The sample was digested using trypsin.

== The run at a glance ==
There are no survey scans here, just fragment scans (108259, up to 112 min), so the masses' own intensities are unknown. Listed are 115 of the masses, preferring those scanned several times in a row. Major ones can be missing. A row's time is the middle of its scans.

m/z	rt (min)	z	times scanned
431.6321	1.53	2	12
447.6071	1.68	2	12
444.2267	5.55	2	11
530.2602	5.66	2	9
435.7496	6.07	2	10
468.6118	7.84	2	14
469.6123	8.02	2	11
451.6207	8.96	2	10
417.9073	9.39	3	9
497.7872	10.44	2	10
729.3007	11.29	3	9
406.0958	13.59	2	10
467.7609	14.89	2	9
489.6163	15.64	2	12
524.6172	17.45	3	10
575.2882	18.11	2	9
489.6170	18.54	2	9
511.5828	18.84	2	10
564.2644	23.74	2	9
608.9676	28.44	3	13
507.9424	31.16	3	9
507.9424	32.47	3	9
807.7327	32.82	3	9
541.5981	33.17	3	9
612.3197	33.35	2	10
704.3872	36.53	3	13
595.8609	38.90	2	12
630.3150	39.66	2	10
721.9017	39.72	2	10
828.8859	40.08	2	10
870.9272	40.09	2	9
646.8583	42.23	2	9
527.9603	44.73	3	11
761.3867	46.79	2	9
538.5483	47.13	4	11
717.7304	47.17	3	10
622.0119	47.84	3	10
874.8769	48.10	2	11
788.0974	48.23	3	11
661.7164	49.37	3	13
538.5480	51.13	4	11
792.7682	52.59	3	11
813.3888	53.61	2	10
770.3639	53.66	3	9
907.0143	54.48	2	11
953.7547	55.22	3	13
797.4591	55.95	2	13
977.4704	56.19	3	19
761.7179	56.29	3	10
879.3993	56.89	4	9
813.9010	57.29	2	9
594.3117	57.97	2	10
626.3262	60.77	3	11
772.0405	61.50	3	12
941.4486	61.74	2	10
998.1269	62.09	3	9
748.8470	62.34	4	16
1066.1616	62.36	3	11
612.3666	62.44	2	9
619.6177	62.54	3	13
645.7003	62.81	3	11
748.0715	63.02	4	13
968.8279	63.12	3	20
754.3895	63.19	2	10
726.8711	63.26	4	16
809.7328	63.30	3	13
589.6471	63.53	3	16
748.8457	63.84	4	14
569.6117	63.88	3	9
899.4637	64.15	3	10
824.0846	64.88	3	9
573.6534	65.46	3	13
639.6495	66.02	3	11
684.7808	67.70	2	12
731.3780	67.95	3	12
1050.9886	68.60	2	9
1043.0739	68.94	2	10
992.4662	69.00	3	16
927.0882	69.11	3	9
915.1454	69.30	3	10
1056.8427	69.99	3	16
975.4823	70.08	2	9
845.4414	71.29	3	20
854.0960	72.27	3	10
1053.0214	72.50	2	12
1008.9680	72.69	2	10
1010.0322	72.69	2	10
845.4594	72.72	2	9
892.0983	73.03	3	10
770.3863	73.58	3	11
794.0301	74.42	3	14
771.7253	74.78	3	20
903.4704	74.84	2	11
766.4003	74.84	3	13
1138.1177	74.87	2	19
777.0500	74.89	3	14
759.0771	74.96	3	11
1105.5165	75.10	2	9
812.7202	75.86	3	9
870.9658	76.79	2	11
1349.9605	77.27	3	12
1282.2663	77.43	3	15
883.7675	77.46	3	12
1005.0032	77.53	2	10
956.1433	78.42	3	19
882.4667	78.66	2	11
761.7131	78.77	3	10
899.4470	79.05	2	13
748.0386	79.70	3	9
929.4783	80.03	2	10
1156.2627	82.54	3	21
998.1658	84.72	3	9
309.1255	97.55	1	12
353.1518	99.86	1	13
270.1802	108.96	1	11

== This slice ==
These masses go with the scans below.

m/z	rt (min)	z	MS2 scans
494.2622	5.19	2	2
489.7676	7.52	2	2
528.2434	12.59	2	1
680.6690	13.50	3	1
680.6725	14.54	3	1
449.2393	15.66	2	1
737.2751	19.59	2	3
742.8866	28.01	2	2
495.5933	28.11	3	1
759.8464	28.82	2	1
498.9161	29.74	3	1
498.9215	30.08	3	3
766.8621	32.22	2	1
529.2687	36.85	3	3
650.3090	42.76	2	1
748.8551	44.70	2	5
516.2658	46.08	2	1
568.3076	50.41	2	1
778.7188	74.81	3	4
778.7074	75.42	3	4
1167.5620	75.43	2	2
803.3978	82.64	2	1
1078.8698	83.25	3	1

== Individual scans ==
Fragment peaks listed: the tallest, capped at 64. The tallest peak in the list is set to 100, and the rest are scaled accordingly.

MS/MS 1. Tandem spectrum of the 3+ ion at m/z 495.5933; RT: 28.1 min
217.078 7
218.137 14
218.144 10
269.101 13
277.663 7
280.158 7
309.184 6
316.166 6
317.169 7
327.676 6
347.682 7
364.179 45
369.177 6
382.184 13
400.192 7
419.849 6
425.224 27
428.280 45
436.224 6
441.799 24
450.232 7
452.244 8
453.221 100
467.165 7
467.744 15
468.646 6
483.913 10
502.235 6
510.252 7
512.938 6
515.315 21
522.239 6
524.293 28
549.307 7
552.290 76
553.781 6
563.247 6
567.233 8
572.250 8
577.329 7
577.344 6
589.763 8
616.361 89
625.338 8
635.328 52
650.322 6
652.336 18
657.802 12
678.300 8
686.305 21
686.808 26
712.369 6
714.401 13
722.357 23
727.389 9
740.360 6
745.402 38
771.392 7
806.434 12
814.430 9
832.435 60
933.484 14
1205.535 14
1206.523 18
What it could be:
  HMLAVTSETSPLAK | 0.50
  HMIAVTSETSPLAK | 0.50
The sequence fits with Ile and with Leu.
Peaks accounted for under the best match: 217.08 = int SE; 218.14 = y2; 269.10 = b2; 316.17 = int MLA; 364.18 = b3-H2O; 382.18 = b3; 428.28 = y4; 453.22 = b4; 515.32 = y5; 524.29 = a5; 552.29 = b5; 616.36 = y6; 635.33 = b6-H2O; 712.37 = a7; 722.36 = b7-H2O; 727.39 = y7-H2O; 740.36 = b7; 745.40 = y7; 814.43 = y8-H2O; 832.44 = y8; 933.48 = y9

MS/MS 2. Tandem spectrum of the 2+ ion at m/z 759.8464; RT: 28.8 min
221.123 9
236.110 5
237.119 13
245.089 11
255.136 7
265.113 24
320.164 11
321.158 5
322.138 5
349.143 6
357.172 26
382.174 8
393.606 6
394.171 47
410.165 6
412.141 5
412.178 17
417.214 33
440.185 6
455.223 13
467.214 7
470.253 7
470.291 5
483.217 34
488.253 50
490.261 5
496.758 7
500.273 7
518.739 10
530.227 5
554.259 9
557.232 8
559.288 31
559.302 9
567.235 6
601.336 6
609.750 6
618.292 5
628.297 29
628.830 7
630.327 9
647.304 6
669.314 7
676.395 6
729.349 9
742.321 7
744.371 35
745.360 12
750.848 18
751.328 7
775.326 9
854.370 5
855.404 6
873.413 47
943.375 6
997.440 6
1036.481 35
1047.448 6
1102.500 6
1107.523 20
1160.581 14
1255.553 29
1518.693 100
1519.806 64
What it could be:
  YTFAYENAAAGQGR | 0.99
Peaks accounted for: 237.12 = a2; 265.11 = b2; 382.17 = int FAY; 394.17 = b3-H2O; 412.18 = b3; 417.21 = y4; 455.22 = a4; 483.22 = b4; 488.25 = y5; 518.74 = y10++; 554.26 = y11++; 559.29 = y6; 630.33 = y7; 669.31 = y13-H2O++; 744.37 = y8; 750.85 = precursor-H2O++; 751.33 = precursor-NH3++; 775.33 = b6; 855.40 = y9-H2O; 873.41 = y9; 943.38 = b8-NH3; 1036.48 = y10; 1102.50 = b10; 1107.52 = y11; 1518.69 = precursor

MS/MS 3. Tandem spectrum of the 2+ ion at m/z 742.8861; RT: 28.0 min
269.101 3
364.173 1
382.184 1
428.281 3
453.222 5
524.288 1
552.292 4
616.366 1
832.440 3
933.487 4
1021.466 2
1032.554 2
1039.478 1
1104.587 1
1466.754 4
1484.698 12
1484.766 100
What it could be:
  HMLAVTSETSPLAK | 0.50
  HMIAVTSETSPLAK | 0.50
The sequence fits with Ile and with Leu.
Peaks accounted for under the best match: 269.10 = b2; 364.17 = b3-H2O; 382.18 = b3; 428.28 = y4; 453.22 = b4; 552.29 = b5; 616.37 = y6; 832.44 = y8; 933.49 = y9; 1032.55 = y10; 1039.48 = b10-H2O; 1484.77 = precursor

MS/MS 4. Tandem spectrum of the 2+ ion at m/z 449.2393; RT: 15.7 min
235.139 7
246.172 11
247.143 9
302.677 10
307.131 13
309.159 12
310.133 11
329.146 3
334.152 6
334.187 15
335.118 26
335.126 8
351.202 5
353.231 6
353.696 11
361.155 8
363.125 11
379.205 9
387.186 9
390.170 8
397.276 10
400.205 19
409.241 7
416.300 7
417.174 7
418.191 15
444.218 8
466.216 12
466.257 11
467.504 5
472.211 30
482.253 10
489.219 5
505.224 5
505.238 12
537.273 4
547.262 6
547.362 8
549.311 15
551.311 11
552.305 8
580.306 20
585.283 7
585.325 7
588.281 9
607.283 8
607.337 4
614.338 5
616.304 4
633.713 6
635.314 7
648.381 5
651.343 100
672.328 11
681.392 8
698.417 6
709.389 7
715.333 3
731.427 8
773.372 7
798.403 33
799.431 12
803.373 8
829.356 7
What it could be:
  VFANGYVK | 0.90
Peaks accounted for: 247.14 = b2; 409.24 = y3; 466.26 = y4; 472.21 = b5-NH3; 580.31 = y5; 651.34 = y6; 798.40 = y7

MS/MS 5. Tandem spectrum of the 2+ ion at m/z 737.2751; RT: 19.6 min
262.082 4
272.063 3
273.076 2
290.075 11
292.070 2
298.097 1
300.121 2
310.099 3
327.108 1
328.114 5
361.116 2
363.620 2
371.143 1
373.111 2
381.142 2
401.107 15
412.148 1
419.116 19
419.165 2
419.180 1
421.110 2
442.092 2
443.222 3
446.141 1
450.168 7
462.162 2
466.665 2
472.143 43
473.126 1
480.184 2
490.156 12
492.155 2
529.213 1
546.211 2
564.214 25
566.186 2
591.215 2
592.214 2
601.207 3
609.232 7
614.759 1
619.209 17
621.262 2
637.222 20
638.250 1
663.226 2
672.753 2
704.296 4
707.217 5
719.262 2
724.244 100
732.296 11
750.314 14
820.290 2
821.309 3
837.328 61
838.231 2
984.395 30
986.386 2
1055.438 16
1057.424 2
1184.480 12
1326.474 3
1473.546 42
What it could be:
  EC[Carbamidomethyl]EAFIC[Carbamidomethyl]NC[Carbamidomethyl]DR | 0.99
Peaks accounted for: 262.08 = a2; 272.06 = b2-H2O; 290.08 = b2; 361.12 = int C[Carbamidomethyl]EA; 401.11 = b3-H2O; 419.12 = b3; 419.17 = y6++; 450.17 = y3; 462.16 = a4; 472.14 = b4-H2O; 490.16 = b4; 546.21 = y4-H2O; 564.21 = y4; 609.23 = a5; 619.21 = b5-H2O; 637.22 = b5; 672.75 = y10++; 707.22 = y5-NH3; 724.24 = y5; 732.30 = b6-H2O; 750.31 = b6; 820.29 = y6-NH3; 837.33 = y6; 984.40 = y7; 1055.44 = y8; 1184.48 = y9; 1326.47 = y10-H2O; 1473.55 = precursor

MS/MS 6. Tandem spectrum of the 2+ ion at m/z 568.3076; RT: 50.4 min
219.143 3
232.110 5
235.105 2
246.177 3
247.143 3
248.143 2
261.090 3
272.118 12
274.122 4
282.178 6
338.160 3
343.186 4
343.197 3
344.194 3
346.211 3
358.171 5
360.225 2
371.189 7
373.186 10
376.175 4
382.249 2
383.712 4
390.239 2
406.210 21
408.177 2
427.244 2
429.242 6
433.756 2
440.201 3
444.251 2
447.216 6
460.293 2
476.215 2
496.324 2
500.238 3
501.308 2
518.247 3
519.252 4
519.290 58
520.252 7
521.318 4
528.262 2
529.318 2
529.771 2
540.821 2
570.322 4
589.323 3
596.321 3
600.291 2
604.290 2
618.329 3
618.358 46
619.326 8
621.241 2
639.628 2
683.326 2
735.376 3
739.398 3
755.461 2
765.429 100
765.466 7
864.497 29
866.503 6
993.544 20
What it could be:
  AAEVFVLC[Carbamidomethyl]VK | 0.99
Peaks accounted for: 246.18 = y2; 247.14 = int VF; 272.12 = b3; 274.12 = int LC[Carbamidomethyl]; 343.20 = a4; 346.21 = int VFV; 360.23 = int FVL; 371.19 = b4; 373.19 = int VLC[Carbamidomethyl]; 406.21 = y3; 500.24 = b5-H2O; 519.29 = y4; 520.25 = int FVLC[Carbamidomethyl]; 618.36 = y5; 765.43 = y6; 864.50 = y7; 993.54 = y8

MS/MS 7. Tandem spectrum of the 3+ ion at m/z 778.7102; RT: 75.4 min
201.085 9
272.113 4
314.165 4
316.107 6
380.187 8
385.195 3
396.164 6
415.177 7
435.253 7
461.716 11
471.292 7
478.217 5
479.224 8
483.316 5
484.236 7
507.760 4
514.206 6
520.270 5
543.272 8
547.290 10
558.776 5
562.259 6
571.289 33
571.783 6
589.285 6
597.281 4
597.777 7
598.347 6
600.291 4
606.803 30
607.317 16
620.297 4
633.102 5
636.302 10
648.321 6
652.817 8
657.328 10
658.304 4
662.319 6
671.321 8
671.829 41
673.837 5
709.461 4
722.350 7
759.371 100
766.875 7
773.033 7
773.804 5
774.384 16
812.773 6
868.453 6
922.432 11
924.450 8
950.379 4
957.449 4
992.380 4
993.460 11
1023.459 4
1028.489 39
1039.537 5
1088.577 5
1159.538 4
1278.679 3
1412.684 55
What it could be:
  AEDVKGIEDALAEAYPDWSVR | 0.99
Peaks accounted for: 201.09 = b2; 314.17 = int LAE; 316.11 = b3; 380.19 = y6++; 415.18 = b4; 461.72 = y7++; 479.22 = b9++; 543.27 = b5; 547.29 = y4; 571.29 = b11++; 597.28 = y10++; 600.29 = b6; 606.80 = b12++; 662.32 = y5; 671.32 = b13++; 759.37 = y6; 773.03 = precursor-NH3+++; 922.43 = y7; 957.45 = b9; 993.46 = y8; 1028.49 = b10; 1412.68 = b14

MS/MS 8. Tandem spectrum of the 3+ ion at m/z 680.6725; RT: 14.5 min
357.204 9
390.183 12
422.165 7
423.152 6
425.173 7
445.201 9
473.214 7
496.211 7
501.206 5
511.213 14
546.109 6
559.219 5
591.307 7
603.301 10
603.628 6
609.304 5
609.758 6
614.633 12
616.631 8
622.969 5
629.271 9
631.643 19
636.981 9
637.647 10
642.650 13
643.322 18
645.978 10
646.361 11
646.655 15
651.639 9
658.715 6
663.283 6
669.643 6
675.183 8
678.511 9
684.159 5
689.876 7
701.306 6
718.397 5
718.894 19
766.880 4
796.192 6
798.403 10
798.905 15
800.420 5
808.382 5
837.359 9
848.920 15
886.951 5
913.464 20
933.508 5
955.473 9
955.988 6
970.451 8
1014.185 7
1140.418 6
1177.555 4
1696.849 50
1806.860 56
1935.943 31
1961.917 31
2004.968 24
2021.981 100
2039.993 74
What it could be:
  NTQTC[Carbamidomethyl]GVVEEDKAYGLKK | 0.60
Peaks accounted for: 445.20 = b4; 689.88 = y12++; 718.40 = y13++; 798.40 = y14++; 798.91 = y14++ M+1; 848.92 = y15++; 1696.85 = y15; 2039.99 = precursor

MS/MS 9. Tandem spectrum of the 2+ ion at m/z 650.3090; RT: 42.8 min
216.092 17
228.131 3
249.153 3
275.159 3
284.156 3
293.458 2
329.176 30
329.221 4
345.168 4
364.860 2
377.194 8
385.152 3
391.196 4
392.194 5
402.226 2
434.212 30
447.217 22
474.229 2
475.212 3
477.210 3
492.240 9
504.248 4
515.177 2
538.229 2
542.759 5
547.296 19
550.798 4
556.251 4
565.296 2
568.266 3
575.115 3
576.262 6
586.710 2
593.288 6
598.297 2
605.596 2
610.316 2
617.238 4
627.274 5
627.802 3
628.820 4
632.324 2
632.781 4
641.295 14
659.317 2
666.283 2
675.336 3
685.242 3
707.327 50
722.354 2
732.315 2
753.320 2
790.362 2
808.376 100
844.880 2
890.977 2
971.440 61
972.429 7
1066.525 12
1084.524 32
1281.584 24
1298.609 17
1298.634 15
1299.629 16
What it could be:
  TNLYTC[Carbamidomethyl]LGAMR | 0.99
Peaks accounted for: 228.13 = int NL; 329.18 = b3; 377.19 = y3; 391.20 = int NLY; 434.21 = y4; 474.23 = b4-H2O; 475.21 = b4-NH3; 477.21 = y8-H2O++; 492.24 = b4; 538.23 = int LYTC[Carbamidomethyl]; 542.76 = y9++; 547.30 = y5; 565.30 = a5; 576.26 = b5-NH3; 593.29 = b5; 641.30 = precursor-H2O++; 707.33 = y6; 753.32 = b6; 790.36 = y7-H2O; 808.38 = y7; 971.44 = y8; 1066.53 = y9-H2O; 1084.52 = y9

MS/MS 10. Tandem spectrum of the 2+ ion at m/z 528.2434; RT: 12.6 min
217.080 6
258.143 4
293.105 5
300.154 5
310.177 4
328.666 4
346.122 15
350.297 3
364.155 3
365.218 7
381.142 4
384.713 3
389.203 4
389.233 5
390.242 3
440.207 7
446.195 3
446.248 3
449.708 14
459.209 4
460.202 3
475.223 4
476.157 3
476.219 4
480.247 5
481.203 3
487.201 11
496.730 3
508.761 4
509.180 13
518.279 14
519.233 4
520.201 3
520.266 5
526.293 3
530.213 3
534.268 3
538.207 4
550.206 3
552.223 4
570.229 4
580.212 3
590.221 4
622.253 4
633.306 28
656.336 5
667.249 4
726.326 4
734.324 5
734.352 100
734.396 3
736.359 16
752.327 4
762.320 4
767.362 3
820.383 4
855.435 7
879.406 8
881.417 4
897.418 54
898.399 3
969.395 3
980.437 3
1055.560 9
What it could be:
  SAYTDEIEK | 0.99
Peaks accounted for: 217.08 = int TD; 258.14 = y2-H2O; 346.12 = int TDE; 389.23 = y3; 440.21 = y7-H2O++; 459.21 = int TDEI; 476.22 = y8-NH3++; 487.20 = int DEIE; 518.28 = y4; 519.23 = precursor-H2O++; 520.20 = b5-H2O; 538.21 = b5; 633.31 = y5; 667.25 = b6; 734.35 = y6; 762.32 = b7-H2O; 879.41 = y7-H2O; 897.42 = y7

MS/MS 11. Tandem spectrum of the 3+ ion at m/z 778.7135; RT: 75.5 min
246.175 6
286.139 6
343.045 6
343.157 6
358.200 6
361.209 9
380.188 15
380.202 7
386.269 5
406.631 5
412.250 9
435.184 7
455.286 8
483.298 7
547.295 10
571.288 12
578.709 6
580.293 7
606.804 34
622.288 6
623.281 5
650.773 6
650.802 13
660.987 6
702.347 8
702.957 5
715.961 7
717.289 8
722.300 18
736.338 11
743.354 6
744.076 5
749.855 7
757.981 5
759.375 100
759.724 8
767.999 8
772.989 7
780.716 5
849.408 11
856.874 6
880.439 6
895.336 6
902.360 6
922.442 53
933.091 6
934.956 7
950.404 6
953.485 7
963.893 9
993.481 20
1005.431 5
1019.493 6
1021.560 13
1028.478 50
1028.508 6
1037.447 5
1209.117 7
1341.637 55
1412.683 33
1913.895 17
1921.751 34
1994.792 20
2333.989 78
Same precursor as scan 7 and at about the same time. The peaks in common include that scan's b11++, b12++, b14, y4, y6, y6++, y7 and y8.
What it could be:
  AEDVKGIEDALAEAYPDWSVR | 0.90
Peaks accounted for: 380.19 = y6++; 435.18 = int AEAY; 547.30 = y4; 571.29 = b11++; 606.80 = b12++; 759.38 = y6; 922.44 = y7; 993.48 = y8; 1028.48 = b10; 1341.64 = b13; 1412.68 = b14

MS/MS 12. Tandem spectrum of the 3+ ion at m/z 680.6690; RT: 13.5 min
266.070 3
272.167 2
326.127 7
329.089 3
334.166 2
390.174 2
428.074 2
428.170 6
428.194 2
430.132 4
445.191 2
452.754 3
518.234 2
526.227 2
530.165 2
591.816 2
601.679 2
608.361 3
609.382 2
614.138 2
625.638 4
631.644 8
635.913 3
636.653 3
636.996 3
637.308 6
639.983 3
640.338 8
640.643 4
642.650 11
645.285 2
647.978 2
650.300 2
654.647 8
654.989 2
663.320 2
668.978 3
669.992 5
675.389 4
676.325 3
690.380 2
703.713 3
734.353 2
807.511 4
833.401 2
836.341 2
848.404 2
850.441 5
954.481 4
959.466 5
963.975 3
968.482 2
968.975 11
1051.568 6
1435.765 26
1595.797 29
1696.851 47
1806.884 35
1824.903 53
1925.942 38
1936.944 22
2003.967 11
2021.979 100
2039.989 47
What it could be:
  NTQTC[Carbamidomethyl]GVVEEDKAYGLKK | 0.90
Peaks accounted for: 428.17 = b4-NH3; 608.36 = y5; 640.34 = y11++; 642.65 = y17+++; 807.51 = y7; 954.48 = y17-H2O++; 1051.57 = y9; 1435.77 = y13; 1595.80 = y14; 1696.85 = y15; 1806.88 = y16-H2O; 1824.90 = y16; 1925.94 = y17; 2039.99 = precursor

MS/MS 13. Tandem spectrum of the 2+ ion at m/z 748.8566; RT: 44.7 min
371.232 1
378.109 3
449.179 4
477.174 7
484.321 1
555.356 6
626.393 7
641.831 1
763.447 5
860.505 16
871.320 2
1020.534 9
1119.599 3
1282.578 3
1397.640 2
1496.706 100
What it could be: no peptide assigned

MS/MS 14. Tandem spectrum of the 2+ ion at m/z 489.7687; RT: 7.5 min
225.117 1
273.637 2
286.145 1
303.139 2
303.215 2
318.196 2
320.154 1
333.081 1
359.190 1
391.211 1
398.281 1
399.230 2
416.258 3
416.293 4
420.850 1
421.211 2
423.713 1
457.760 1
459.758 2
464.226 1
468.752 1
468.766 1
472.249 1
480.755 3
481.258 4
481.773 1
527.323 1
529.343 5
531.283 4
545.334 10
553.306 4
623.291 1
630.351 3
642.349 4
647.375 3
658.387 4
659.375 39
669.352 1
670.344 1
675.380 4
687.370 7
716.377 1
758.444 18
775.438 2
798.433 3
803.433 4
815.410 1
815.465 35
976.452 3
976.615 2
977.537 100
What it could be:
  YGVNELRK | 0.99
Peaks accounted for: 320.15 = b3; 398.28 = y3-H2O; 399.23 = y7-H2O++; 416.29 = y3; 481.26 = precursor-NH3++; 527.32 = y4-H2O; 545.33 = y4; 642.35 = y5-NH3; 659.38 = y5; 758.44 = y6; 798.43 = y7-NH3; 815.47 = y7

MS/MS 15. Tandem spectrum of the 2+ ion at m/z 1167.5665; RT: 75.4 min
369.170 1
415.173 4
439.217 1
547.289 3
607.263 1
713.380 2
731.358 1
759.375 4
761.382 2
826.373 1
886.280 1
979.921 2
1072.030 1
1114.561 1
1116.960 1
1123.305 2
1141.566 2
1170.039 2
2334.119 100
What it could be:
  AEDVKGIEDALAEAYPDWSVR | 0.60
Peaks accounted for: 547.29 = y4; 713.38 = b7; 759.38 = y6; 1141.57 = b11; 2334.12 = precursor

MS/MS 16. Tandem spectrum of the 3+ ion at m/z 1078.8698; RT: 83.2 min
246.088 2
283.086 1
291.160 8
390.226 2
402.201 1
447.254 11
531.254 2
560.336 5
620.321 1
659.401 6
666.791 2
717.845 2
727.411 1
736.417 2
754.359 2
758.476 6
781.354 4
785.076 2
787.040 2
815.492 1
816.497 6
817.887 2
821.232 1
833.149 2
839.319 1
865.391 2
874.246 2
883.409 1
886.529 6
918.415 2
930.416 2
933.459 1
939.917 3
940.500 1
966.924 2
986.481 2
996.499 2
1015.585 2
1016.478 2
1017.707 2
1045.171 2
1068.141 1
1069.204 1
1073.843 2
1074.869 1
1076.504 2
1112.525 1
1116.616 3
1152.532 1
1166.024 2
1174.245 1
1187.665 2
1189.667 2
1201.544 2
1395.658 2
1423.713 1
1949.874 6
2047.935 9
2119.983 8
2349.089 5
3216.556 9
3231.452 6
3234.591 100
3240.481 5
What it could be:
  DSKPVLNGADASNYEAMNAVATEAGVVLGVSGK | 0.90
Peaks accounted for: 291.16 = y3; 390.23 = y4; 447.25 = y5; 560.34 = y6; 659.40 = y7; 727.41 = y16-H2O++; 736.42 = y16++; 758.48 = y8; 781.35 = b15++; 815.49 = y9; 886.53 = y10; 930.42 = b18-H2O++; 1015.59 = y11; 1116.62 = y12; 1166.02 = b23-H2O++; 1187.67 = y13; 1201.54 = b24-H2O++; 1395.66 = y29-NH3++; 2047.94 = b20; 2349.09 = b23; 3234.59 = precursor

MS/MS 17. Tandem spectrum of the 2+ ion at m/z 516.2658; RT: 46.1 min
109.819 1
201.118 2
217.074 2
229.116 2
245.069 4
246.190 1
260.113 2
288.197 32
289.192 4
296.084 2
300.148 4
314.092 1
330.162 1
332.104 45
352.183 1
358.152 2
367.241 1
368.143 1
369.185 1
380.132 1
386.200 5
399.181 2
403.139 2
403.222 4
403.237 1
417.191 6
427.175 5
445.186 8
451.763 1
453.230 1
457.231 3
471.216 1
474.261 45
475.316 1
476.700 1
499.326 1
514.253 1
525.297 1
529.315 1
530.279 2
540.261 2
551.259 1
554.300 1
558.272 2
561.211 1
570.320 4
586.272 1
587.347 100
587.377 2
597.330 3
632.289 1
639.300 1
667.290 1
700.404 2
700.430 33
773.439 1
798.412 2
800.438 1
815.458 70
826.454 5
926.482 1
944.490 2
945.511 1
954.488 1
What it could be:
  SEDILADLR | 0.99
Peaks accounted for: 229.12 = int DI; 288.20 = y2; 314.09 = b3-H2O; 332.10 = b3; 386.20 = y3-NH3; 403.22 = y3; 427.18 = b4-H2O; 445.19 = b4; 457.23 = y4-NH3; 474.26 = y4; 530.28 = a5; 540.26 = b5-H2O; 558.27 = b5; 570.32 = y5-NH3; 587.35 = y5; 700.43 = y6; 815.46 = y7; 926.48 = y8-H2O; 944.49 = y8

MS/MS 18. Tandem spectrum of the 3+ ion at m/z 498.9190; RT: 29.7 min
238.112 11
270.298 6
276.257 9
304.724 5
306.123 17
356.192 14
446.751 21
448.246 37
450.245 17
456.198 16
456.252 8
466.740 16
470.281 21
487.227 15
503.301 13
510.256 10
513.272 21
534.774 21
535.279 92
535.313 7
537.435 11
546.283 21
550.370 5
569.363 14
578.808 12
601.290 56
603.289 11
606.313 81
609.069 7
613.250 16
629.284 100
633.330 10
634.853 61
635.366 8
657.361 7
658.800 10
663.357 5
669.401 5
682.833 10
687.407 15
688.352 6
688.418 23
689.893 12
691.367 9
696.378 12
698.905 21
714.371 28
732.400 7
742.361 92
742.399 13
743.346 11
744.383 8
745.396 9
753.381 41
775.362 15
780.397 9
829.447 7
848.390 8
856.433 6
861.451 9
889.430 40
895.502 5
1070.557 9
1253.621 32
What it could be:
  LDRDELFASSSVR | 0.90
Peaks accounted for: 448.25 = y4; 535.28 = y5; 601.29 = a5; 606.31 = y6; 629.28 = b5; 714.37 = a6; 742.36 = b6; 753.38 = y7; 889.43 = b7

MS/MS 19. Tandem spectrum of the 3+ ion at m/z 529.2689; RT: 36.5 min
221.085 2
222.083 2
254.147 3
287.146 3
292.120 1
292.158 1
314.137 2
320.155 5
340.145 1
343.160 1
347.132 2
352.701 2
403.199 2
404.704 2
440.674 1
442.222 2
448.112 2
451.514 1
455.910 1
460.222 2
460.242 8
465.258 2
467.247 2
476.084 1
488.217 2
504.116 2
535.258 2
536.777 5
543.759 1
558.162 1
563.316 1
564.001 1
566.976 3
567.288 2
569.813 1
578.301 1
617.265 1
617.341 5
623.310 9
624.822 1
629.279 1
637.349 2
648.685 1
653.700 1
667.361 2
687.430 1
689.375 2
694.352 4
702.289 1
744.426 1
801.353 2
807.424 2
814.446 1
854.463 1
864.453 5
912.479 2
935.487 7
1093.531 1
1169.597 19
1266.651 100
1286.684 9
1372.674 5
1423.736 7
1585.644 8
What it could be:
  YGVPPHAGLAYGLDR | 0.99
Peaks accounted for: 254.15 = int GVP; 292.16 = a3; 320.16 = b3; 455.91 = y13+++; 460.24 = y4; 536.78 = y10++; 623.31 = y5; 624.82 = y12-H2O++; 694.35 = y6; 807.42 = y7; 864.45 = y8; 935.49 = y9; 1169.60 = y11; 1266.65 = y12

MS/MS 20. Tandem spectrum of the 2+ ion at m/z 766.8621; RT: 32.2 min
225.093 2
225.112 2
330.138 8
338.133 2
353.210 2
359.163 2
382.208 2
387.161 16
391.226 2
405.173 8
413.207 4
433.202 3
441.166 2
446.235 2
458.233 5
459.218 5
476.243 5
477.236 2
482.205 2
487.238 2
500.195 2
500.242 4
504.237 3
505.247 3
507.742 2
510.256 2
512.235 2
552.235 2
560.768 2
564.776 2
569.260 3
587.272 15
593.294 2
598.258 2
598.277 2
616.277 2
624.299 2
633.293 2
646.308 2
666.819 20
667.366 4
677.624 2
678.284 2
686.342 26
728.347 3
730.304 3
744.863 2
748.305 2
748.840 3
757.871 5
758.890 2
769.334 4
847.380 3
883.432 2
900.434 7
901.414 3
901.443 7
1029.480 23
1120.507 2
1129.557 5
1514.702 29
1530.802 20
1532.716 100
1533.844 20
What it could be:
  EAFGVEDVVSSHEK | 0.99
Peaks accounted for: 330.14 = b3-H2O; 387.16 = b4-H2O; 405.17 = b4; 413.21 = y3; 433.20 = int FGVE; 441.17 = int SSHE; 476.24 = a5; 500.24 = y4; 504.24 = b5; 564.78 = y10++; 569.26 = y5-H2O; 587.27 = y5; 593.29 = y11++; 633.29 = b6; 666.82 = y12++; 686.34 = y6; 730.30 = b7-H2O; 748.31 = b7; 847.38 = b8; 900.43 = y8; 901.44 = y8 M+1; 1029.48 = y9; 1120.51 = b11; 1532.72 = precursor

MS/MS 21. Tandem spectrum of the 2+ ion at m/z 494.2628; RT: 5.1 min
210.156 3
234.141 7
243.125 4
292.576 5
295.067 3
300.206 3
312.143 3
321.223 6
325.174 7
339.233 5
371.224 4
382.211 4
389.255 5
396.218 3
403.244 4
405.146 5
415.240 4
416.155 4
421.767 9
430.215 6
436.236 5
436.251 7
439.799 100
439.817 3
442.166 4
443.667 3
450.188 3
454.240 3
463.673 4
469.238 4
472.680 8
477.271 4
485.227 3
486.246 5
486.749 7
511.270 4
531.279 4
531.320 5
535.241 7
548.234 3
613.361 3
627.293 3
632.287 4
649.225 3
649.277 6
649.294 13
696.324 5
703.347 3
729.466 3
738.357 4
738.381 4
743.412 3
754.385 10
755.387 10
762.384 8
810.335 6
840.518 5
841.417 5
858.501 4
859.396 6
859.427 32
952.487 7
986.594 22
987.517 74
What it could be:
  KPINWDSK | 0.90
Peaks accounted for: 234.14 = y2; 321.22 = b3-H2O; 339.23 = b3; 416.16 = int NWD; 430.22 = y7++; 436.25 = b4-NH3; 535.24 = y4; 649.29 = y5; 754.39 = b6; 762.38 = y6; 841.42 = b7; 859.43 = y7; 987.52 = precursor

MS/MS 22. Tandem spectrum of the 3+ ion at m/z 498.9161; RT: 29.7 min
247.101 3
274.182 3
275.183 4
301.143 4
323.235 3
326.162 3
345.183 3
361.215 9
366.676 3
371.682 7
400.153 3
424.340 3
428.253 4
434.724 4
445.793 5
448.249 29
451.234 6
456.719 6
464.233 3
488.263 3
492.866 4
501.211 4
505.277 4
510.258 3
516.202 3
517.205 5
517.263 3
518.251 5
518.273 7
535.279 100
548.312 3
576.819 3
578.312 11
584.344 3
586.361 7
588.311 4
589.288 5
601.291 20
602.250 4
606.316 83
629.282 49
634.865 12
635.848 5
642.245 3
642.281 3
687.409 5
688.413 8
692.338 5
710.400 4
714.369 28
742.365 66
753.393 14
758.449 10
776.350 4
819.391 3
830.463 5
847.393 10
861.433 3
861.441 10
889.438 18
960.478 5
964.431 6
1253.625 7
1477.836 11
The same precursor as scan 18 and at about the same time. Recurring here: scan 18's b5, b6, b7, y4, y5, y6 and y7.
What it could be:
  LDRDELFASSSVR | 0.99
Peaks accounted for: 274.18 = y2; 361.22 = y3; 371.68 = b6++; 448.25 = y4; 516.20 = int DRDE; 517.26 = y5-H2O; 518.25 = y5-NH3; 535.28 = y5; 588.31 = y6-H2O; 589.29 = y6-NH3; 601.29 = a5; 606.32 = y6; 629.28 = b5; 714.37 = a6; 742.37 = b6; 753.39 = y7; 861.44 = a7; 889.44 = b7; 960.48 = b8

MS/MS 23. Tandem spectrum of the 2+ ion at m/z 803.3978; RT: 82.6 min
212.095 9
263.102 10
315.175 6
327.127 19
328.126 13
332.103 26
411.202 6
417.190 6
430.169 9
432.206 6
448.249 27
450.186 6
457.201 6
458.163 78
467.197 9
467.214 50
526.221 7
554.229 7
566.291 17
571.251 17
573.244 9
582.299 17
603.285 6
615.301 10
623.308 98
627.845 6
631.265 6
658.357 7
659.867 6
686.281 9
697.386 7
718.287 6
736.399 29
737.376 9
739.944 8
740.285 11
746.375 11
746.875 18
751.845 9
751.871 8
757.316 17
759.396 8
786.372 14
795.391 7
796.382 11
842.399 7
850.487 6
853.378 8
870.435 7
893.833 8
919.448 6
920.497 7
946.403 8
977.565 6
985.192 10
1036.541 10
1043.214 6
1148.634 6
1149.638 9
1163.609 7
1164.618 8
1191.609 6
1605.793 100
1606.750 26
What it could be:
  NPDMLDALIGVYER | 0.99
Peaks accounted for: 327.13 = b3; 458.16 = b4; 467.21 = y3; 554.23 = b5-NH3; 566.29 = y4; 571.25 = b5; 623.31 = y5; 686.28 = b6; 736.40 = y6; 737.38 = y13-H2O++; 740.29 = b7-NH3; 746.38 = y13++; 746.88 = y13++ M+1; 757.32 = b7; 853.38 = b8-NH3; 920.50 = y8; 1148.63 = y10; 1149.64 = y10 M+1; 1605.79 = precursor

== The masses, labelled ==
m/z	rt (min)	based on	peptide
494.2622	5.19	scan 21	KPINWDSK
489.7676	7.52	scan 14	YGVNELRK
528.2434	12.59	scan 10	SAYTDEIEK
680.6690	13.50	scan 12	NTQTC[Carbamidomethyl]GVVEEDKAYGLKK
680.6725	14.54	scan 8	NTQTC[Carbamidomethyl]GVVEEDKAYGLKK (uncertain)
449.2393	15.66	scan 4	VFANGYVK
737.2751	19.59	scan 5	EC[Carbamidomethyl]EAFIC[Carbamidomethyl]NC[Carbamidomethyl]DR
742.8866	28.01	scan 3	HMLAVTSETSPLAK (I or L uncertain)
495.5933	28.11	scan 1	HMLAVTSETSPLAK (I or L uncertain)
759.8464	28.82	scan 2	YTFAYENAAAGQGR
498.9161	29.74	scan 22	LDRDELFASSSVR
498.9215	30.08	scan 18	LDRDELFASSSVR
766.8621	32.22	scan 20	EAFGVEDVVSSHEK
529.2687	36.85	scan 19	YGVPPHAGLAYGLDR
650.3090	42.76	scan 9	TNLYTC[Carbamidomethyl]LGAMR
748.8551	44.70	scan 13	not assigned
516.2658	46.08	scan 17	SEDILADLR
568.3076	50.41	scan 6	AAEVFVLC[Carbamidomethyl]VK
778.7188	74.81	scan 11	AEDVKGIEDALAEAYPDWSVR
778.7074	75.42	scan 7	AEDVKGIEDALAEAYPDWSVR
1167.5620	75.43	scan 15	AEDVKGIEDALAEAYPDWSVR (uncertain)
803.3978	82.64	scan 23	NPDMLDALIGVYER
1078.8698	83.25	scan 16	DSKPVLNGADASNYEAMNAVATEAGVVLGVSGK